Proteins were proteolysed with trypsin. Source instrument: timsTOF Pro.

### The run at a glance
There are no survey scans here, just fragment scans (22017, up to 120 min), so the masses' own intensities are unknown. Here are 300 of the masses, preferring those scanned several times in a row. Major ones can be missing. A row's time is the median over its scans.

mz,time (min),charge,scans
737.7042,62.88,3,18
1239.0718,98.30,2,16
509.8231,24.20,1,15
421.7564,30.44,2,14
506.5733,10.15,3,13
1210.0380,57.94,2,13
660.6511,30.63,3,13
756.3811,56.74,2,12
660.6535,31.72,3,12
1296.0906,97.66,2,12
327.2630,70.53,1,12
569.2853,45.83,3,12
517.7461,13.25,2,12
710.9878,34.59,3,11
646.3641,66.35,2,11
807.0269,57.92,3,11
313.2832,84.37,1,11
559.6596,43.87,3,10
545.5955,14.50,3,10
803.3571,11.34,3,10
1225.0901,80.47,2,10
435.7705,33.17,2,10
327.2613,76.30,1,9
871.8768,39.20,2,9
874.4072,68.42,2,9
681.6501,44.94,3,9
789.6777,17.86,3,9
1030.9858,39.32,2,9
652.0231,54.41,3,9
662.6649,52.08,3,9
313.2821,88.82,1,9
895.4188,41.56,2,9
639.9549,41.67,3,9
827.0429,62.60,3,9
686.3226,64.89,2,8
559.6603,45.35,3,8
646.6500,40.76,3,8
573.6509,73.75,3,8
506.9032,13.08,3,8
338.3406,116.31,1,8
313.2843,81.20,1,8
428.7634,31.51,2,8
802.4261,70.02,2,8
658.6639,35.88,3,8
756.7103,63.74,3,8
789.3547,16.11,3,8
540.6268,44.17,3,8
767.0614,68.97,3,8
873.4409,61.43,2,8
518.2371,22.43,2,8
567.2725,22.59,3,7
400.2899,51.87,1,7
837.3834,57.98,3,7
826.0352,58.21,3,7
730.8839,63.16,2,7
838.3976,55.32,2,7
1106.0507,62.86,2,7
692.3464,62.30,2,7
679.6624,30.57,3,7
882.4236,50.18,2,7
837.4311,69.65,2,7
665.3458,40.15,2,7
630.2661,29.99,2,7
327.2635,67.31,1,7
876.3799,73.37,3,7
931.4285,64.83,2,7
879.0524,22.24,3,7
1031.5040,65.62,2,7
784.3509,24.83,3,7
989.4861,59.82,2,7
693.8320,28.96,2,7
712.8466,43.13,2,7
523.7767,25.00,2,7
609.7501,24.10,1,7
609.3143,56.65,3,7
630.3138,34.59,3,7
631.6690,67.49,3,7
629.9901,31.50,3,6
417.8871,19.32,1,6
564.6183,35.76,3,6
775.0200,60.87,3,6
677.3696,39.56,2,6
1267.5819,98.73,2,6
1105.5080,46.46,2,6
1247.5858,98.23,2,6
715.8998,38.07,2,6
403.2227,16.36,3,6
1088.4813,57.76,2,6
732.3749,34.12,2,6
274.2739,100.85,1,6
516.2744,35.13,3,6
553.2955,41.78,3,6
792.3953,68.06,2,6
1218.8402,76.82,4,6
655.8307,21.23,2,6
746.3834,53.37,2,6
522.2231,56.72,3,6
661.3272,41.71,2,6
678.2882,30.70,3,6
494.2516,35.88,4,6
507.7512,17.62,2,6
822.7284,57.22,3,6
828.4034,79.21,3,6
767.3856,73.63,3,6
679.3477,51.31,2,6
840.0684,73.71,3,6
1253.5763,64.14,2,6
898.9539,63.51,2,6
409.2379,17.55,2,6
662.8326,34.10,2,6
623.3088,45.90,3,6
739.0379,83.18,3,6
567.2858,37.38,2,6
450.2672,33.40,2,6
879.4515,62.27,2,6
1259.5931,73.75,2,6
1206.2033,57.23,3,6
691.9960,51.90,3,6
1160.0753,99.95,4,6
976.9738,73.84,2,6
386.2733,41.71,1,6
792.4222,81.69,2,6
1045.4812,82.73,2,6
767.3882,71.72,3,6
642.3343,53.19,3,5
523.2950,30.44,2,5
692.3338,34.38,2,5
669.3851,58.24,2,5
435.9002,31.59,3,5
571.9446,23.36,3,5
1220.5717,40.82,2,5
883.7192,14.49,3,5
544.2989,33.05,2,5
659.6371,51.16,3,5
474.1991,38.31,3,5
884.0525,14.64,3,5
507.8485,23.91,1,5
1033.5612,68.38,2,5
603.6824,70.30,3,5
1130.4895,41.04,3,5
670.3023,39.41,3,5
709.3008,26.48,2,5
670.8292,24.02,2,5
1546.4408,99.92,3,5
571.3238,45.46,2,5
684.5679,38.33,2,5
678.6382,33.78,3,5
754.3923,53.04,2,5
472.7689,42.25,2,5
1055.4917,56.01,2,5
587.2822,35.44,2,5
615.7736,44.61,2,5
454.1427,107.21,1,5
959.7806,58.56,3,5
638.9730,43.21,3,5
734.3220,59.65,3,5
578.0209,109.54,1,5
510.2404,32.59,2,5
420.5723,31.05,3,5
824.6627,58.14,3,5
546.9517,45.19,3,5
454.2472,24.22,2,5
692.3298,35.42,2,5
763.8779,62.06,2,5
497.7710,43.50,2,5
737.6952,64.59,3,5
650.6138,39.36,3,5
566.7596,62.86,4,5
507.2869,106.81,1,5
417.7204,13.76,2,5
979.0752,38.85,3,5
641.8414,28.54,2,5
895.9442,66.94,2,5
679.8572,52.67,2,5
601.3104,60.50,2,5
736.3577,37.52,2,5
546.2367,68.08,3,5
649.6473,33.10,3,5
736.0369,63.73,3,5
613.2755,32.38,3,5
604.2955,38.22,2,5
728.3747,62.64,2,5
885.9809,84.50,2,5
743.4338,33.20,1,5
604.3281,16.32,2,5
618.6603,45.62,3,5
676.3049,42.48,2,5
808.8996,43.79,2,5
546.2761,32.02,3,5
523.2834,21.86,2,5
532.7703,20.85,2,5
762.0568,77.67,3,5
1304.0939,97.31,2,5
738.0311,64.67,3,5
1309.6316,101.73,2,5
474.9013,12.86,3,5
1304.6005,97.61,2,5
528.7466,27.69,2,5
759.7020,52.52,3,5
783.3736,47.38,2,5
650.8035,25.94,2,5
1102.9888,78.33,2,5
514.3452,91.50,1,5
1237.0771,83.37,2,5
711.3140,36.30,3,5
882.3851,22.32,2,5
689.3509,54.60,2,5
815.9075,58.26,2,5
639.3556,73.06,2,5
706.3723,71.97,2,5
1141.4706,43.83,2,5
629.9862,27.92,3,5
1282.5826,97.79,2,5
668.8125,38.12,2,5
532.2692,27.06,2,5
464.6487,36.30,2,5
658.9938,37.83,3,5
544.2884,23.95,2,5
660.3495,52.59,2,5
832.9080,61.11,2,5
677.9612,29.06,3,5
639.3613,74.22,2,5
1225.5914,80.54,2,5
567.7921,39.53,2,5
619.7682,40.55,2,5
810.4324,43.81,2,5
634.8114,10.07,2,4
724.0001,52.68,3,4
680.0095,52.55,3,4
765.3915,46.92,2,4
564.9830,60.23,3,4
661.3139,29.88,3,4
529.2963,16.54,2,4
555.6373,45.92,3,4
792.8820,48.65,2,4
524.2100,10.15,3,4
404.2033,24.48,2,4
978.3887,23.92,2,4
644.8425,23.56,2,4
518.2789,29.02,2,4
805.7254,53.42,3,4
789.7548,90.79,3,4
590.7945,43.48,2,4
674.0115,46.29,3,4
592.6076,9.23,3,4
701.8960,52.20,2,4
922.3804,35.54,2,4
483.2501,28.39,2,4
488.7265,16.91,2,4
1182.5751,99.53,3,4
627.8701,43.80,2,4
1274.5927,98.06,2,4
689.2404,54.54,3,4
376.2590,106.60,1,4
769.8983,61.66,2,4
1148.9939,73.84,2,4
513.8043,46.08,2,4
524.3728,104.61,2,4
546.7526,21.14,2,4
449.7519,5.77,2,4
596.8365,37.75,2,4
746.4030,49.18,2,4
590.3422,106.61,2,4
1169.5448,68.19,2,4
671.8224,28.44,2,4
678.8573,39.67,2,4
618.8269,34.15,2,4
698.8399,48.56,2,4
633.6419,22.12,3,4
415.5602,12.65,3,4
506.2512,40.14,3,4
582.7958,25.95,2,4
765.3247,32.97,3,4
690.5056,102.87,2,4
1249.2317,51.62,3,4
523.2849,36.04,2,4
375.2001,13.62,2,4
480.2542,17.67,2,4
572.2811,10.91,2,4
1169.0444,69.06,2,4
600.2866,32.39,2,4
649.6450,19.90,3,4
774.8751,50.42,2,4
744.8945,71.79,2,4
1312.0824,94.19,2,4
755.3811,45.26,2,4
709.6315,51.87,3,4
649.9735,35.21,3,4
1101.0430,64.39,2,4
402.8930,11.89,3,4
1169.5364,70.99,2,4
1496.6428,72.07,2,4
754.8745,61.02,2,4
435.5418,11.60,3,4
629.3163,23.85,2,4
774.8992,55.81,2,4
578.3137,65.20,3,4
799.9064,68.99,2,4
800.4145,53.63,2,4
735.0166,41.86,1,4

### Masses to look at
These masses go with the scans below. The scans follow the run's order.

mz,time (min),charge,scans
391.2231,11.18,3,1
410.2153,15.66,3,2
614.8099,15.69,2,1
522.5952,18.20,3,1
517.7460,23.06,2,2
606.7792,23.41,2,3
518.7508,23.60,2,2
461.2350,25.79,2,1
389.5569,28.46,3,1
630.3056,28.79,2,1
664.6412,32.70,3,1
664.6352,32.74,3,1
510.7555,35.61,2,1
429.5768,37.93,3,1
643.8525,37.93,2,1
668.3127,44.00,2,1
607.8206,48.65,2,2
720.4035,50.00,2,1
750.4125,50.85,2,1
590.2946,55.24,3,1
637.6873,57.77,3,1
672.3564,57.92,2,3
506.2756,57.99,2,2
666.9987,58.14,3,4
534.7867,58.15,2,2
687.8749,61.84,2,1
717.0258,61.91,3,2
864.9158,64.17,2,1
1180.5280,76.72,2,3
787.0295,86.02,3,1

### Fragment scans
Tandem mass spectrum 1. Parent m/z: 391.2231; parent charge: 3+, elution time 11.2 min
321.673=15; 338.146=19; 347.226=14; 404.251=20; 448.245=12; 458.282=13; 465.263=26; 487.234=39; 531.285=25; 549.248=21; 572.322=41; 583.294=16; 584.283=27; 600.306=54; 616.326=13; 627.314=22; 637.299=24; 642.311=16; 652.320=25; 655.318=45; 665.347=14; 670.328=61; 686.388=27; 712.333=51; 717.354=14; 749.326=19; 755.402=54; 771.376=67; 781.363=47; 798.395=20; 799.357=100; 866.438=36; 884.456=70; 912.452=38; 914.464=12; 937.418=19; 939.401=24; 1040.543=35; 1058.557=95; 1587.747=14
Best hit: IESRNPAGSIK
Conf.: 90%
Fragment assignments:
ion	m/z
y3	347.23
y4	404.25
y9²⁺	465.26
b5-NH3	583.29
b5	600.31
y7	686.39
a9	884.46
b9	912.45
y10-H2O	1040.54
y10	1058.56

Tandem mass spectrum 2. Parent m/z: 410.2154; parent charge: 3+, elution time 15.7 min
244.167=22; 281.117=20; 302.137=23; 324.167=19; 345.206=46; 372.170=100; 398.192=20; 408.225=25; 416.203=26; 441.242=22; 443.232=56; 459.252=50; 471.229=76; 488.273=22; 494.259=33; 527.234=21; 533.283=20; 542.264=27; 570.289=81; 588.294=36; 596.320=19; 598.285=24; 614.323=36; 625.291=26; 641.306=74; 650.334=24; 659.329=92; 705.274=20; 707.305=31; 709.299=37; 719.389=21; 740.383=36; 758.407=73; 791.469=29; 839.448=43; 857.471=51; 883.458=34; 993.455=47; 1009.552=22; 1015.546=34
Best hit: FSHVVAENTPK
Conf.: 99%
Fragment assignments:
ion	m/z
y2	244.17
int. SHV	324.17
y3	345.21
b3	372.17
y4-H2O	441.24
y4	459.25
b4	471.23
y5-H2O	570.29
y5	588.29
y6	659.33
y7-H2O	740.38
y7	758.41
y8-H2O	839.45
y8	857.47

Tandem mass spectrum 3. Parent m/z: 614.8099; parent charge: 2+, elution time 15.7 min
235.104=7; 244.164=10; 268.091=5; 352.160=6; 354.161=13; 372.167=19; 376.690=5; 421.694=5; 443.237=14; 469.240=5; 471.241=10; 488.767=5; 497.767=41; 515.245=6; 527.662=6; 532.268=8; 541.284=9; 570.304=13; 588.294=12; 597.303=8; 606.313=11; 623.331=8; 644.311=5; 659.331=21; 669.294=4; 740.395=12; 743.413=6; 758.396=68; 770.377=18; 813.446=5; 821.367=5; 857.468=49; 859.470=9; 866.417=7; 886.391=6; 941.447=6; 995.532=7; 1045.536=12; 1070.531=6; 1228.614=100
Same neutral mass as scan 2, at another charge and at about the same time. Shared peaks include that scan's b3, b4, y2, y5, y6, y7 and y8.
Best hit: FSHVVAENTPK
Conf.: 99%
Fragment assignments:
ion	m/z
b2	235.10
y2	244.16
b3-H2O	354.16
b3	372.17
b7-H2O²⁺	376.69
a4	443.24
b4	471.24
y9-H2O²⁺	488.77
y9²⁺	497.77
y10-H2O²⁺	532.27
y10²⁺	541.28
b5	570.30
y5	588.29
prec-NH3²⁺	606.31
b6-H2O	623.33
y6	659.33
y7-H2O	740.40
y7	758.40
b7	770.38
y8	857.47
b8-H2O	866.42

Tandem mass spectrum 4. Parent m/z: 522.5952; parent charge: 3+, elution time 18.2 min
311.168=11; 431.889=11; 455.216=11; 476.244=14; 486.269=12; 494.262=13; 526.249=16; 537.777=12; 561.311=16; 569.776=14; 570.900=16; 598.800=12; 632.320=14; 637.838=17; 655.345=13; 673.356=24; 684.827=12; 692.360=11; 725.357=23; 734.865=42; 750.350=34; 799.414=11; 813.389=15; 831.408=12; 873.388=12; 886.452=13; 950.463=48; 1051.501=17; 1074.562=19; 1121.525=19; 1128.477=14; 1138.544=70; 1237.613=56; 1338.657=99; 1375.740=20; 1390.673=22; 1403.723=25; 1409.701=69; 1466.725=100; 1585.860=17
Best hit: VGATVSTTVDM(+15.99)ANRK
Conf.: 99%
Fragment assignments:
ion	m/z
b4-H2O	311.17
y10-CH4SO²⁺	537.78
y10²⁺	569.78
y6	750.35
y7-H2O	831.41
y8	950.46
y10-NH3	1121.53
y10	1138.54
y11	1237.61
y12	1338.66
y13	1409.70
y14	1466.73

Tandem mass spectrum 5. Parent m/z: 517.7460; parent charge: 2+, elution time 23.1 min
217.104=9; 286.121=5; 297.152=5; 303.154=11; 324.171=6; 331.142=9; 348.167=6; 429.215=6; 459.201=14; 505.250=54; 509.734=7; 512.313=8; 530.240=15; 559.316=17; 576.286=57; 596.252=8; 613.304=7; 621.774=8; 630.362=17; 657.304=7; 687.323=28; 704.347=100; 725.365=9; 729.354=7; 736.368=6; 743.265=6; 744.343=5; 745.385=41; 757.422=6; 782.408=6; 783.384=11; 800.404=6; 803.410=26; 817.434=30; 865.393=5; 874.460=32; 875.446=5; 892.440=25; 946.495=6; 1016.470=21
Best hit: no confident match

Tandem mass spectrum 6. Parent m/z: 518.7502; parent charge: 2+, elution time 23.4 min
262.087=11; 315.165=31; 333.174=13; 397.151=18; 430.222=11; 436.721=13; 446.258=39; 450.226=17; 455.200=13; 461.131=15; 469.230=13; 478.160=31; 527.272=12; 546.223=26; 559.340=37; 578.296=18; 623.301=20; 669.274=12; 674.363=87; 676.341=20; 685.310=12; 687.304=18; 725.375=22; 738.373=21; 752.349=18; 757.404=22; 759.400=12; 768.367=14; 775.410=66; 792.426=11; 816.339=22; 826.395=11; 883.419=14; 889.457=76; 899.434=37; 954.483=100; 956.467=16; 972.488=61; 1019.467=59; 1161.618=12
Best hit: M(+15.99)NTDILEGK
Conf.: 99%
Fragment assignments:
ion	m/z
b2	262.09
y3-H2O	315.17
y3	333.17
y8-NH3²⁺	436.72
y4	446.26
b4-NH3	461.13
b4	478.16
y5	559.34
y6	674.36
b6-NH3	687.30
y7-H2O	757.40
y7	775.41
b7-NH3	816.34
y8	889.46

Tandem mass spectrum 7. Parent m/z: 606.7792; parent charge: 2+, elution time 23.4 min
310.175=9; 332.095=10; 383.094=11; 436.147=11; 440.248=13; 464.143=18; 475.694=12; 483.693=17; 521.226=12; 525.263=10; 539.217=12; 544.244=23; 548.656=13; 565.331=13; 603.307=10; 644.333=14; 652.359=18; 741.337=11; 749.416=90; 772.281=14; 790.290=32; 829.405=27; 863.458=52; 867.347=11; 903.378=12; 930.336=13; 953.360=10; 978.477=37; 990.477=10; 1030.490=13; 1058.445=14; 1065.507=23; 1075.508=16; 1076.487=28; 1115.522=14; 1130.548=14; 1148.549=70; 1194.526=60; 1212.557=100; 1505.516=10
Best hit: M(+15.99)SDNPSAAIYK
Conf.: 99%
Fragment assignments:
ion	m/z
y2	310.18
b3-H2O	332.10
a4	436.15
int. PSAAI	440.25
b4	464.14
y5	565.33
int. PSAAIY	603.31
y6	652.36
y7	749.42
b8-H2O	772.28
b8	790.29
y8	863.46
b9	903.38
y9	978.48
y10	1065.51

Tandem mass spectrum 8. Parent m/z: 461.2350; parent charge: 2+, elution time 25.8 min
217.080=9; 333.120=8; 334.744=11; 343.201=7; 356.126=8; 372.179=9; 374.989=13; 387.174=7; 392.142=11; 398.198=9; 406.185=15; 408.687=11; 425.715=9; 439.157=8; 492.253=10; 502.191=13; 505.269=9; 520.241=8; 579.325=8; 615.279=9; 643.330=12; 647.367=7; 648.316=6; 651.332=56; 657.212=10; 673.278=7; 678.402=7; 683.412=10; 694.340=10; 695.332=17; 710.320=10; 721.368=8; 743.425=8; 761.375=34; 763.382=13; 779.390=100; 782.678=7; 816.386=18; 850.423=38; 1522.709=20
Best hit: AAQDEFLK
Conf.: 90%
Fragment assignments:
ion	m/z
int. DEF	392.14
y7²⁺	425.72
y5	651.33
y6-H2O	761.38
y6	779.39
y7	850.42

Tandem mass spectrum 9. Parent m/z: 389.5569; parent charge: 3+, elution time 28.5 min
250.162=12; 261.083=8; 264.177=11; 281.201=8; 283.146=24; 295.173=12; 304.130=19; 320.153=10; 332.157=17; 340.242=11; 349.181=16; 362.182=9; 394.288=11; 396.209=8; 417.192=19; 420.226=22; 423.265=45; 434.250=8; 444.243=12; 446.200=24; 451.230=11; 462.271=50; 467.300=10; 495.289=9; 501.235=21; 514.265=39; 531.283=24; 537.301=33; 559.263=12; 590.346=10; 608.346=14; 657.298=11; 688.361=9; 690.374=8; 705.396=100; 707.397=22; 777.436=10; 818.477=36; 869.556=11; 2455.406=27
Best hit: no peptide assigned

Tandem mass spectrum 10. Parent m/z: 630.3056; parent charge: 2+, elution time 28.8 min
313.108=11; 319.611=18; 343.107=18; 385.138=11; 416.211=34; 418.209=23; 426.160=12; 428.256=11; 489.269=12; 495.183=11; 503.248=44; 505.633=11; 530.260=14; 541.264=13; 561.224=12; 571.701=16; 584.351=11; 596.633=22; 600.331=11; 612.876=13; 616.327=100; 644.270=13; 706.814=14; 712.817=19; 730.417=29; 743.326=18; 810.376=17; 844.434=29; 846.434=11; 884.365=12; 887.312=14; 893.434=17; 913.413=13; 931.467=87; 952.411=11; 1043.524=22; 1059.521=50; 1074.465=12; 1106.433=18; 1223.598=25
Best hit: EAQSDILSPDGK
Conf.: 99%
Fragment assignments:
ion	m/z
y4	416.21
y5	503.25
y10²⁺	530.26
y6	616.33
y8	844.43
y9	931.47
y10	1059.52

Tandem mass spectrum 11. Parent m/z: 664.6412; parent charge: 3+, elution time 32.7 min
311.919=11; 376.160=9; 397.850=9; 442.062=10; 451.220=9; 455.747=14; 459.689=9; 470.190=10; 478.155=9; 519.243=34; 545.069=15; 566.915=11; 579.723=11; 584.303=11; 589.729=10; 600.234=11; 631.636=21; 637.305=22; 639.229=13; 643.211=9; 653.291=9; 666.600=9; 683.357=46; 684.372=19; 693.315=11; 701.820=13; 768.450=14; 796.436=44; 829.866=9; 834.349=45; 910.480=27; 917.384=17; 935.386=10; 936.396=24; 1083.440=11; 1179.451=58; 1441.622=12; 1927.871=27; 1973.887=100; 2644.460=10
Best hit: C(+57.02)RPIGVLNM(+15.99)TDEAGEDAK
Conf.: 99%
Fragment assignments:
ion	m/z
b8²⁺	455.75
y9-NH3²⁺	459.69
int. NM(+15.99)TD	478.16
y5	519.24
b5	584.30
y11-H2O²⁺	589.73
b11²⁺	637.31
b6	683.36
b12-NH3²⁺	693.32
b12²⁺	701.82
a7	768.45
b7	796.44
y16-NH3²⁺	829.87
y8	834.35
b8	910.48
y9-H2O	917.38
y9	935.39
y11-NH3	1179.45

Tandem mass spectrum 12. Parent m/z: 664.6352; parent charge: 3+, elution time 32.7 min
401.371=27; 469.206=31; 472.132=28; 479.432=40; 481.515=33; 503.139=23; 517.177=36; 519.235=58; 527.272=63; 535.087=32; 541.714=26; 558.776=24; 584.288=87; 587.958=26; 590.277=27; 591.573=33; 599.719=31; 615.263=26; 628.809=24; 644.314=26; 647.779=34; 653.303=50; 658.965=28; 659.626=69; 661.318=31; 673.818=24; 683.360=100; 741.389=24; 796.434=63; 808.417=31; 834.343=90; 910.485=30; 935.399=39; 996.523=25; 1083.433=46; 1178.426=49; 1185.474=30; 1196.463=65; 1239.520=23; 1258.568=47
Same precursor as scan 11 and at about the same time. The peaks in common include scan 11's b6, b7, b8, y5, y8 and y9.
Best hit: C(+57.02)RPIGVLNM(+15.99)TDEAGEDAK
Conf.: 99%
Fragment assignments:
ion	m/z
y5	519.24
b4	527.27
y10²⁺	541.71
b5	584.29
y6	590.28
prec-NH3³⁺	658.97
b6	683.36
b7	796.43
y8	834.34
b8	910.49
y9	935.40
y11	1196.46

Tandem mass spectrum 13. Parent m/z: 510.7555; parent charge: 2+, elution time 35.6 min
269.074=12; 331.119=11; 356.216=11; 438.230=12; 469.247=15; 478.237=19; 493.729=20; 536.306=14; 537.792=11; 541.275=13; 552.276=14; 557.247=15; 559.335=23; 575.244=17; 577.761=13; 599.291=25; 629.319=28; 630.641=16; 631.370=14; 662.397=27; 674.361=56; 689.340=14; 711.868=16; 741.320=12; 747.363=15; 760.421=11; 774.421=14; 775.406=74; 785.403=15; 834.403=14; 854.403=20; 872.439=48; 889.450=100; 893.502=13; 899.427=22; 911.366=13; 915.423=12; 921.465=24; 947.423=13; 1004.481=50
Relative to scan 6, this peptide measures about 15.99 Da lighter. Recurring here: scan 6's y5, y6, y7 and y8.
Best hit: MNTDILEGK
Conf.: 99%
Fragment assignments:
ion	m/z
int. NTD	331.12
y5	559.34
b5	575.24
y6	674.36
y7	775.41
y8	889.45

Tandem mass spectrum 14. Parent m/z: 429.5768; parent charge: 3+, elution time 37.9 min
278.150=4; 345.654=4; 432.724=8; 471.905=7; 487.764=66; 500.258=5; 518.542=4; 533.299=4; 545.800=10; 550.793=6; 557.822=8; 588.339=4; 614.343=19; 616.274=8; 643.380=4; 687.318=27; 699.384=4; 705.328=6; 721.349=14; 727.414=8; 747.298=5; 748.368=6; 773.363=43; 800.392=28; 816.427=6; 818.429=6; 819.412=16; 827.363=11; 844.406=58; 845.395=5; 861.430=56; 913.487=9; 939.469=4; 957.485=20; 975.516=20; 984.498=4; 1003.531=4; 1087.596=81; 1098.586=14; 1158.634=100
Best hit: GAALIAC(+57.02)LRADR
Conf.: 85%
Fragment assignments:
ion	m/z
y8²⁺	487.76
y4-NH3	500.26
y6-NH3	773.36
y7-NH3	844.41
y7	861.43
y8-NH3	957.49
y9	1087.60
y10	1158.63

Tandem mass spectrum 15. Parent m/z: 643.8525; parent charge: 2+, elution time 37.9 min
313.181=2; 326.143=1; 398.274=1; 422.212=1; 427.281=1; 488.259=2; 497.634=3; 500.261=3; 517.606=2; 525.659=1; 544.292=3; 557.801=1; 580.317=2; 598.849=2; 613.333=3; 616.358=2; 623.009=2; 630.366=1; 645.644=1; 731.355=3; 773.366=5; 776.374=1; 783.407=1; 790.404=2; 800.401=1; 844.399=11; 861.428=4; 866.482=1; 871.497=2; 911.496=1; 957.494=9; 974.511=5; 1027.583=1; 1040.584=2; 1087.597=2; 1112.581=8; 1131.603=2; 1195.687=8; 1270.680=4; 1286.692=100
Best hit: GAALIAC(+57.02)LRADR
Conf.: 99%
Fragment assignments:
ion	m/z
b4	313.18
y7-H2O²⁺	422.21
y4-NH3	500.26
y9²⁺	544.29
y5-NH3	613.33
y5	630.37
y6-NH3	773.37
y6	790.40
y7-NH3	844.40
y7	861.43
y8-NH3	957.49
y8	974.51
y9	1087.60
b11	1112.58
prec	1286.69

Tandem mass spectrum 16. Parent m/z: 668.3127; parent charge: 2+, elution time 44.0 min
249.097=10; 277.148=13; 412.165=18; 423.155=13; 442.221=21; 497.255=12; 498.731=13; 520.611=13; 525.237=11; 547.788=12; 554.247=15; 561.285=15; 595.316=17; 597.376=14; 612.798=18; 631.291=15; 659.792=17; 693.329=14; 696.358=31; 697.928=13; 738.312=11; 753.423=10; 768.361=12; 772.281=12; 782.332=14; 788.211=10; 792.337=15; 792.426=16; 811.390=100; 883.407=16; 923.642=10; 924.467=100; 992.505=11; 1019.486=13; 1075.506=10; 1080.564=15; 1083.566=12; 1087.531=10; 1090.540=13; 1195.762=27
Best hit: (-17.03)-QHYLDTSVAYR
Conf.: 99%
Fragment assignments:
ion	m/z
b2	249.10
b3	412.17
b4	525.24
y5	595.32
y10²⁺	612.80
prec-NH3²⁺	659.79
y6	696.36
y7	811.39
y8	924.47
y9	1087.53

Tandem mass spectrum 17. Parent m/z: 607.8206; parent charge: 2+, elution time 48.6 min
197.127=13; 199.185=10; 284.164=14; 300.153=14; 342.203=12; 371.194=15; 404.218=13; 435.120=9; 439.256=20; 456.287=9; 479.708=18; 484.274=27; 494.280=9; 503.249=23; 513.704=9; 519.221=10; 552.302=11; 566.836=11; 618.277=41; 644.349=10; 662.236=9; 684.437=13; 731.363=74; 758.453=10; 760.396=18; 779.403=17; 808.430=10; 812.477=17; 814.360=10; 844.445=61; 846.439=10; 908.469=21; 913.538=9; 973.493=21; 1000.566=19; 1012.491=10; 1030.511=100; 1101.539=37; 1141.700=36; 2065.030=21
Best hit: LAGEILDAAEGR
Conf.: 99%
Fragment assignments:
ion	m/z
int. GEI	300.15
b4	371.19
b5	484.27
y5	503.25
y6	618.28
y7	731.36
y8	844.45
y9	973.49
y10-H2O	1012.49
y10	1030.51
y11	1101.54

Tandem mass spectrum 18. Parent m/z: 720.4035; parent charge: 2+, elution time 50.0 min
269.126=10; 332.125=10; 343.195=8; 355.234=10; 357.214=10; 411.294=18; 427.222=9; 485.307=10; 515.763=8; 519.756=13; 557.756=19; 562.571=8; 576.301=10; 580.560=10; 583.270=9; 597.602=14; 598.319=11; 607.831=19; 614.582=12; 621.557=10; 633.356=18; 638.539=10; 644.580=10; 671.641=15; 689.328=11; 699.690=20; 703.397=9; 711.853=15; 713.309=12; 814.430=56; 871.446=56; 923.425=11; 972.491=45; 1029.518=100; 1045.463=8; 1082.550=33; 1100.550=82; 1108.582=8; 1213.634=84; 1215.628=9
Best hit: LIIAGTGPAEEQLK
Conf.: 90%
Fragment assignments:
ion	m/z
int. IAGT	343.20
int. IIAG	355.23
b4	411.29
y8-H2O²⁺	427.22
y12-H2O²⁺	598.32
y7	814.43
y8	871.45
y9	972.49
y10	1029.52
y11-H2O	1082.55
y11	1100.55
y12	1213.63

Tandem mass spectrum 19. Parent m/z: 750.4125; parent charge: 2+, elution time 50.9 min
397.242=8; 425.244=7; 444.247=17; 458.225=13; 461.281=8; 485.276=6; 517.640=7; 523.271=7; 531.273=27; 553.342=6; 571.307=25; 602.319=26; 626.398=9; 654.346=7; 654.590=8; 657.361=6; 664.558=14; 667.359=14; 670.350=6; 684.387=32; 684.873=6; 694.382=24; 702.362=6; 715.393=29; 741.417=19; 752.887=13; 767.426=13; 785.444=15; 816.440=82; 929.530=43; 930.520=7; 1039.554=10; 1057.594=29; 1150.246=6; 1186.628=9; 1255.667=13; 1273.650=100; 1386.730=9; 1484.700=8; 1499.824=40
Best hit: IISEQITLASPAEK
Conf.: 99%
Fragment assignments:
ion	m/z
b4-H2O	425.24
y4	444.25
int. ISEQ	458.23
y5	531.27
b5	571.31
y6	602.32
b6-NH3	667.36
b6	684.39
y13-H2O²⁺	684.87
y7	715.39
prec-H2O²⁺	741.42
b7-H2O	767.43
b7	785.44
y8	816.44
y9	929.53
b10-NH3	1039.55
y10	1057.59
y11	1186.63
y12-H2O	1255.67
y12	1273.65
y13	1386.73
prec	1499.82

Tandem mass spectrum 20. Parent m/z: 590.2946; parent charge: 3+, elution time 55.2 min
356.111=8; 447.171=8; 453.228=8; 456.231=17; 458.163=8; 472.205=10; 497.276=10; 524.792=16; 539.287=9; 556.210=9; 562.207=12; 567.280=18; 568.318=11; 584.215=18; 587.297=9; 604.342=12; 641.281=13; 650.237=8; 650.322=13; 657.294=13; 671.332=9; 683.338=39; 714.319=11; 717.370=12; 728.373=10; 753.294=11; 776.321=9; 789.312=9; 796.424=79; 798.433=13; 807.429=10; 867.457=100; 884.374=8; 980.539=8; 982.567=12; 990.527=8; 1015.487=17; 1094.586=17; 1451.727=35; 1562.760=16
Best hit: STEEDINLALDAAHAAK
Conf.: 99%
Fragment assignments:
ion	m/z
b4	447.17
y5	497.28
y11-NH3²⁺	539.29
y6	568.32
y12²⁺	604.34
y7	683.34
y14-H2O²⁺	717.37
b7	789.31
y8	796.42
y9	867.46
b8-H2O	884.37
y10	980.54
y11	1094.59
y14	1451.73
y15-H2O	1562.76

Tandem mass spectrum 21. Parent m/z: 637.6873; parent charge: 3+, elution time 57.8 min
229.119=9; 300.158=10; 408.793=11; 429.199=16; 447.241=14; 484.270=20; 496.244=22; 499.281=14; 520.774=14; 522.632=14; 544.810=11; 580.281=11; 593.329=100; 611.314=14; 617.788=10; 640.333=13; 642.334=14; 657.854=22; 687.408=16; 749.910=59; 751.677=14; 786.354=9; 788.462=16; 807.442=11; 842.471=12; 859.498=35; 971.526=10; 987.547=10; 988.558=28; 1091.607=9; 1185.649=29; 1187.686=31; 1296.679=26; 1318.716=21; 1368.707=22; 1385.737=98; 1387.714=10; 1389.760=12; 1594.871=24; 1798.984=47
Best hit: IDALLAEPTQATLEAARK
Conf.: 99%
Fragment assignments:
ion	m/z
b2	229.12
b3	300.16
y10²⁺	544.81
y11²⁺	593.33
y12²⁺	657.85
y6	687.41
y14²⁺	749.91
y7	788.46
y8-NH3	842.47
y8	859.50
y9	987.55
y11	1185.65
y12-H2O	1296.68
y13-NH3	1368.71
y13	1385.74
y15-NH3	1594.87

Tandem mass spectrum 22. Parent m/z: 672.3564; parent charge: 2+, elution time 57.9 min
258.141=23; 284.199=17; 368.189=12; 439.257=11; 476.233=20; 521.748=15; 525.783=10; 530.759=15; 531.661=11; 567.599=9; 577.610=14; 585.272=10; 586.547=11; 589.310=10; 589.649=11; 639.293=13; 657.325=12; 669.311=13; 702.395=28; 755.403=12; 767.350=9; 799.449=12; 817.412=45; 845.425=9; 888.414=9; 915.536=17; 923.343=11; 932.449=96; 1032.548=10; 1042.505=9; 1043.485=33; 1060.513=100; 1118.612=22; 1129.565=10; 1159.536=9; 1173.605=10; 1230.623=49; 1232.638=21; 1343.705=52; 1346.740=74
Best hit: IGIQDDLLAEEK
Conf.: 99%
Fragment assignments:
ion	m/z
y2-H2O	258.14
b3	284.20
y4	476.23
y9-H2O²⁺	521.75
y9²⁺	530.76
y5	589.31
y6	702.40
b7	755.40
y8	932.45
y9-H2O	1042.51
y9-NH3	1043.49
y9	1060.51
y10	1173.61
y11	1230.62
prec	1343.71

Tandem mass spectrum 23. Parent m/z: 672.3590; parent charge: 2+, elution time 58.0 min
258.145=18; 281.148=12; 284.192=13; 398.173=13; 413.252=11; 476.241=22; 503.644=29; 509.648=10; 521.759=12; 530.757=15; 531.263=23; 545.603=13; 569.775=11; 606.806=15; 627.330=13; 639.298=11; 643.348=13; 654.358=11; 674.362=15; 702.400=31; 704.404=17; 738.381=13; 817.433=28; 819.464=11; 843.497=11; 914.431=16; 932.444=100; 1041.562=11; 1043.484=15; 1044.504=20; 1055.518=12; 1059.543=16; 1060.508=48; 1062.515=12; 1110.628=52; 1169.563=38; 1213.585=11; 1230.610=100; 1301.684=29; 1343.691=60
The same precursor as scan 22 and at about the same time. Recurring here: scan 22's b3, y4, y6, y8, y9, y9²⁺ and y11.
Best hit: IGIQDDLLAEEK
Conf.: 99%
Fragment assignments:
ion	m/z
y2-H2O	258.15
b3	284.19
y4	476.24
y9-H2O²⁺	521.76
y9²⁺	530.76
y11-H2O²⁺	606.81
y6	702.40
b7-NH3	738.38
y7	817.43
y8-H2O	914.43
y8	932.44
y9-NH3	1043.48
y9	1060.51
y11-NH3	1213.59
y11	1230.61
prec	1343.69

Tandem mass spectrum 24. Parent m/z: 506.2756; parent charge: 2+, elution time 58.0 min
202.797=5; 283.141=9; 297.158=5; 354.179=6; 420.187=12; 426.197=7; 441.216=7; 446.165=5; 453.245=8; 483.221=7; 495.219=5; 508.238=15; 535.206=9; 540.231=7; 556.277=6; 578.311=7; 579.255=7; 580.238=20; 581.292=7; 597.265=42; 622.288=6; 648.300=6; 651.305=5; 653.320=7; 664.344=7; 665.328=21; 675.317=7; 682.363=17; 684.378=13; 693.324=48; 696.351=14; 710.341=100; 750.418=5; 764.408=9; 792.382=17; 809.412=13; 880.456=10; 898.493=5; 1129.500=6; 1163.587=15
Best hit: GPQAENIVAL
Conf.: 98%
Fragment assignments:
ion	m/z
b3	283.14
int. PQA	297.16
b4	354.18
int. PQAE	426.20
b5	483.22
b6-H2O	579.26
b6-NH3	580.24
b6	597.27
b7-NH3	693.32
b8	809.41
b9	880.46

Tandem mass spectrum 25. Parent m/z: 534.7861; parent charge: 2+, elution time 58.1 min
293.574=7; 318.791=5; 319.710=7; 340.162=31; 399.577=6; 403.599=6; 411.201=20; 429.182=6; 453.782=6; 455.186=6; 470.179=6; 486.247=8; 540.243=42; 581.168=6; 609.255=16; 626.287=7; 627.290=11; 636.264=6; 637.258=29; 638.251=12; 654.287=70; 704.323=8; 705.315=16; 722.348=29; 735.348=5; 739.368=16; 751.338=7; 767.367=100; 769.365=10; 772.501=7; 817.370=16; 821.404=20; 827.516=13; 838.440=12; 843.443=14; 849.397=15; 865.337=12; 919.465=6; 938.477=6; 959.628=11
Relative to scan 24, the neutral mass is about 57.02 Da heavier. Moved by the same mass: scan 24's b3 to 340.16, b4 to 411.20, b5 to 540.24, b6 to 654.29.
Best hit: (+57.02)-GPQAENIVAL
Conf.: 75%
Fragment assignments:
ion	m/z
b3	340.16
b4	411.20
b5	540.24
a6	626.29
b6-NH3	637.26
b6	654.29
b7	767.37
b9-H2O	919.47

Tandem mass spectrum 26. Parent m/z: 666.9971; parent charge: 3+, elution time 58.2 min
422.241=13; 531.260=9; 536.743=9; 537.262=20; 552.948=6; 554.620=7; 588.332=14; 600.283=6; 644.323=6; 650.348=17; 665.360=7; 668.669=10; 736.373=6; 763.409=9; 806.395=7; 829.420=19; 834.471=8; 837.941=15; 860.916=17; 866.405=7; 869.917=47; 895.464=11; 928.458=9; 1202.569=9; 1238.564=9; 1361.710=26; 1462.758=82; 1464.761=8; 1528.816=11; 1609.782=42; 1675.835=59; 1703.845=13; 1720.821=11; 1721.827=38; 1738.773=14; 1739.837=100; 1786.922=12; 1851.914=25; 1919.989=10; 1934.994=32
Best hit: FIEM(+15.99)TGERGQAILDQFK
Conf.: 99%
Fragment assignments:
ion	m/z
y3	422.24
y4	537.26
y10²⁺	588.33
y5	650.35
y7	834.47
y15-H2O²⁺	860.92
y15²⁺	869.92
y12	1361.71
b13	1462.76
y14	1609.78
y15-H2O	1720.82
y15-NH3	1721.83
y16	1851.91

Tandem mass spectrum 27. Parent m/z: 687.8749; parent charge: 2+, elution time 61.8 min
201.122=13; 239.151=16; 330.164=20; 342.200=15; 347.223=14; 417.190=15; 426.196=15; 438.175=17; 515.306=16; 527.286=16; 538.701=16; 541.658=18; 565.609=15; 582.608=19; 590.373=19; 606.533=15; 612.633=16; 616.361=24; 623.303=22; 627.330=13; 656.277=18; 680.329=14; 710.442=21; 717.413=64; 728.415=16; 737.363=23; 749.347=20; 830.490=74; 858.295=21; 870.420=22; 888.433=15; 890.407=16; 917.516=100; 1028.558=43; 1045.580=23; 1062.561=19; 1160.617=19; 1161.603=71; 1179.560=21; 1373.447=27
Best hit: TLDQSLTELVQK
Conf.: 99%
Fragment assignments:
ion	m/z
int. SL	201.12
b3	330.16
int. ELV	342.20
y5	616.36
y6	717.41
y7	830.49
b8-H2O	870.42
b8	888.43
y8	917.52
y9-NH3	1028.56
y9	1045.58
y10	1160.62

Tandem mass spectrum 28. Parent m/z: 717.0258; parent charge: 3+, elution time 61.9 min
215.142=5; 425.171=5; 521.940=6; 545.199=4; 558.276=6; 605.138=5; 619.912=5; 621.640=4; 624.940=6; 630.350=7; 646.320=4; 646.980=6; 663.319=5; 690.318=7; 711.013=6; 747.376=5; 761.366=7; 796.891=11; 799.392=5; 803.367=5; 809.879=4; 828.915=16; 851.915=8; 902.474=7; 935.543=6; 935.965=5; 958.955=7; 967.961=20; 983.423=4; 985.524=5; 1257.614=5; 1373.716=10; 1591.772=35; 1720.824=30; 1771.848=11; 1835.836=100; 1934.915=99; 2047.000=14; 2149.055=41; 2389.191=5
Best hit: TLVDEAM(+15.99)DGTVVWDRNIAK
Conf.: 90%
Fragment assignments:
ion	m/z
b2	215.14
b5	558.28
prec-H2O³⁺	711.01
y15-H2O²⁺	851.92
y7	902.47
y17-CH4SO²⁺	935.97
y17-H2O²⁺	958.96
y17²⁺	967.96
y12	1373.72
y14	1591.77
y15	1720.82
y16-CH4SO	1771.85
y16	1835.84
y17	1934.92
prec	2149.06

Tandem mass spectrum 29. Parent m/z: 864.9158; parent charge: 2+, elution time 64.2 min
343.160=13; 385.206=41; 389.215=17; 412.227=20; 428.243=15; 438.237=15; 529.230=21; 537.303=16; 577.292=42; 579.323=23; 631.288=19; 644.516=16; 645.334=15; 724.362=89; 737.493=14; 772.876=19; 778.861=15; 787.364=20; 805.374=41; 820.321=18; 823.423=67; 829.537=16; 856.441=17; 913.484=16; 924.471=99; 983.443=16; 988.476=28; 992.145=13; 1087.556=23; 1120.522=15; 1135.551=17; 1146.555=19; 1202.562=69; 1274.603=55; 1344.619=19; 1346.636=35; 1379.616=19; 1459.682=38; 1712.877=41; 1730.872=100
Best hit: GVIDAADYTVFSTNQK
Conf.: 99%
Fragment assignments:
ion	m/z
b4	385.21
y3	389.22
b5-H2O	438.24
y5	577.29
y6	724.36
b8-H2O	787.36
b8	805.37
y7	823.42
y8	924.47
y9	1087.56
y10	1202.56
y12	1344.62
y13	1459.68

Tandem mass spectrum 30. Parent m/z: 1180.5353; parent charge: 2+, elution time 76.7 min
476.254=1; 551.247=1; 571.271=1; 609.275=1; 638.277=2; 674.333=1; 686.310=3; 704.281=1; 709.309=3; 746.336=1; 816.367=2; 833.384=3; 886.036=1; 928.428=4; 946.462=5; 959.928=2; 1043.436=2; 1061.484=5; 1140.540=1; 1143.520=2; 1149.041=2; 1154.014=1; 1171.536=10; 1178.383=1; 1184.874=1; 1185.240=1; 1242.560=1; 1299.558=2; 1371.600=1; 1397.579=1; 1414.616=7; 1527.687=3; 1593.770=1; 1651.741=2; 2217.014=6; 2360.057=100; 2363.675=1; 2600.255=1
Best hit: GSGAGIQDFIN(+0.98)GTVDFAASDAAM(+15.99)K
Conf.: 90%
Fragment assignments:
ion	m/z
y5	551.25
b7	571.27
y6	638.28
b8	686.31
y7	709.31
b9-NH3	816.37
b9	833.38
b10	946.46
b11	1061.48
y23-NH3²⁺	1143.52
prec-H2O²⁺	1171.54
y12	1242.56
y13	1299.56
y14-NH3	1397.58
y14	1414.62
y15	1527.69
b17	1651.74
prec	2360.06

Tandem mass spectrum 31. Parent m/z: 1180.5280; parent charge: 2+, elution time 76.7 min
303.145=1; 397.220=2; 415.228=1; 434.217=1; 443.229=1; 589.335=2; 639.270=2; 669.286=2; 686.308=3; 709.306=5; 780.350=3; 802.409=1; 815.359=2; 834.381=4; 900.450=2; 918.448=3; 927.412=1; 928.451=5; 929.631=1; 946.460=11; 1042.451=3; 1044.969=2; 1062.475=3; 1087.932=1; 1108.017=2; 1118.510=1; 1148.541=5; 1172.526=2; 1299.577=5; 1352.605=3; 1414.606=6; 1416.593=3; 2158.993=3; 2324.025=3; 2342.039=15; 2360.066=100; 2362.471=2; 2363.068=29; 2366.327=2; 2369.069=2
The same precursor as scan 30 and at about the same time. Shared peaks include that scan's b8, b10, y7, y13 and y14.
Best hit: GSGAGIQDFIN(+0.98)GTVDFAASDAAM(+15.99)K
Conf.: 90%
Fragment assignments:
ion	m/z
a6	415.23
b6	443.23
b8-NH3	669.29
b8	686.31
y7	709.31
y8	780.35
b9-H2O	815.36
y9	927.41
b10-H2O	928.45
b10	946.46
y10	1042.45
b12	1118.51
prec-CH4SO²⁺	1148.54
y13	1299.58
y14	1414.61
y21	2158.99
prec	2360.07

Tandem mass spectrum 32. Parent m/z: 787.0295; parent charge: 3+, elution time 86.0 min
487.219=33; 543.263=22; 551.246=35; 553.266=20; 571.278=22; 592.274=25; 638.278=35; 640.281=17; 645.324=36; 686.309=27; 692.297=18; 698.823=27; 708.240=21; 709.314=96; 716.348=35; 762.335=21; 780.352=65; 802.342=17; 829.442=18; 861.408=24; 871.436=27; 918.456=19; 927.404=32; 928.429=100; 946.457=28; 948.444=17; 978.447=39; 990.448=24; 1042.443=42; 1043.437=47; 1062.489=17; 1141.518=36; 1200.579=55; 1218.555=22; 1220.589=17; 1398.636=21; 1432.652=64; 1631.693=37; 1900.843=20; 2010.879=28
Compared with scan 31, the neutral mass is about 0.97 Da lighter. Shared peaks include that scan's b8, b10, y7, y8 and y10.
Best hit: GSGAGIQDFINGTVDFAASDAAM(+15.99)K
Conf.: 90%
Fragment assignments:
ion	m/z
y5	551.25
b7-H2O	553.27
b7	571.28
y6	638.28
b8	686.31
y7	709.31
y8-CH4SO	716.35
y8-H2O	762.34
y8	780.35
a10	918.46
b10	946.46
y10-CH4SO	978.45
y10	1042.44
y10 M+1	1043.44
y11	1141.52
b13	1218.56
b15	1432.65

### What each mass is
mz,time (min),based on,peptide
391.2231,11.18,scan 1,IESRNPAGSIK
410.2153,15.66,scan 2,FSHVVAENTPK
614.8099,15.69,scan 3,FSHVVAENTPK
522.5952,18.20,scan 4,VGATVSTTVDM(+15.99)ANRK
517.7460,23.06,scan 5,not assigned
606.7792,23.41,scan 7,M(+15.99)SDNPSAAIYK
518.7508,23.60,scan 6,M(+15.99)NTDILEGK
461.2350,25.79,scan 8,AAQDEFLK
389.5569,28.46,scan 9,not assigned
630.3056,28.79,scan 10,EAQSDILSPDGK
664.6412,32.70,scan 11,C(+57.02)RPIGVLNM(+15.99)TDEAGEDAK
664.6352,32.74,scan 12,C(+57.02)RPIGVLNM(+15.99)TDEAGEDAK
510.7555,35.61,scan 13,MNTDILEGK
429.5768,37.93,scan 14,GAALIAC(+57.02)LRADR
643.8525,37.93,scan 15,GAALIAC(+57.02)LRADR
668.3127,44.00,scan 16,(-17.03)-QHYLDTSVAYR
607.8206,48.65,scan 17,LAGEILDAAEGR
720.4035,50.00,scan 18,LIIAGTGPAEEQLK
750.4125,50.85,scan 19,IISEQITLASPAEK
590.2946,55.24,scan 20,STEEDINLALDAAHAAK
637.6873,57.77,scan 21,IDALLAEPTQATLEAARK
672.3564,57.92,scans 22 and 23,IGIQDDLLAEEK
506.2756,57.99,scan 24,GPQAENIVAL
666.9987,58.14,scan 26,FIEM(+15.99)TGERGQAILDQFK
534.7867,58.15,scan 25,(+57.02)-GPQAENIVAL (uncertain)
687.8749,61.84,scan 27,TLDQSLTELVQK
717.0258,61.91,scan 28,TLVDEAM(+15.99)DGTVVWDRNIAK
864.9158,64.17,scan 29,GVIDAADYTVFSTNQK
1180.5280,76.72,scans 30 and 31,GSGAGIQDFIN(+0.98)GTVDFAASDAAM(+15.99)K
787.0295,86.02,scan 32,GSGAGIQDFINGTVDFAASDAAM(+15.99)K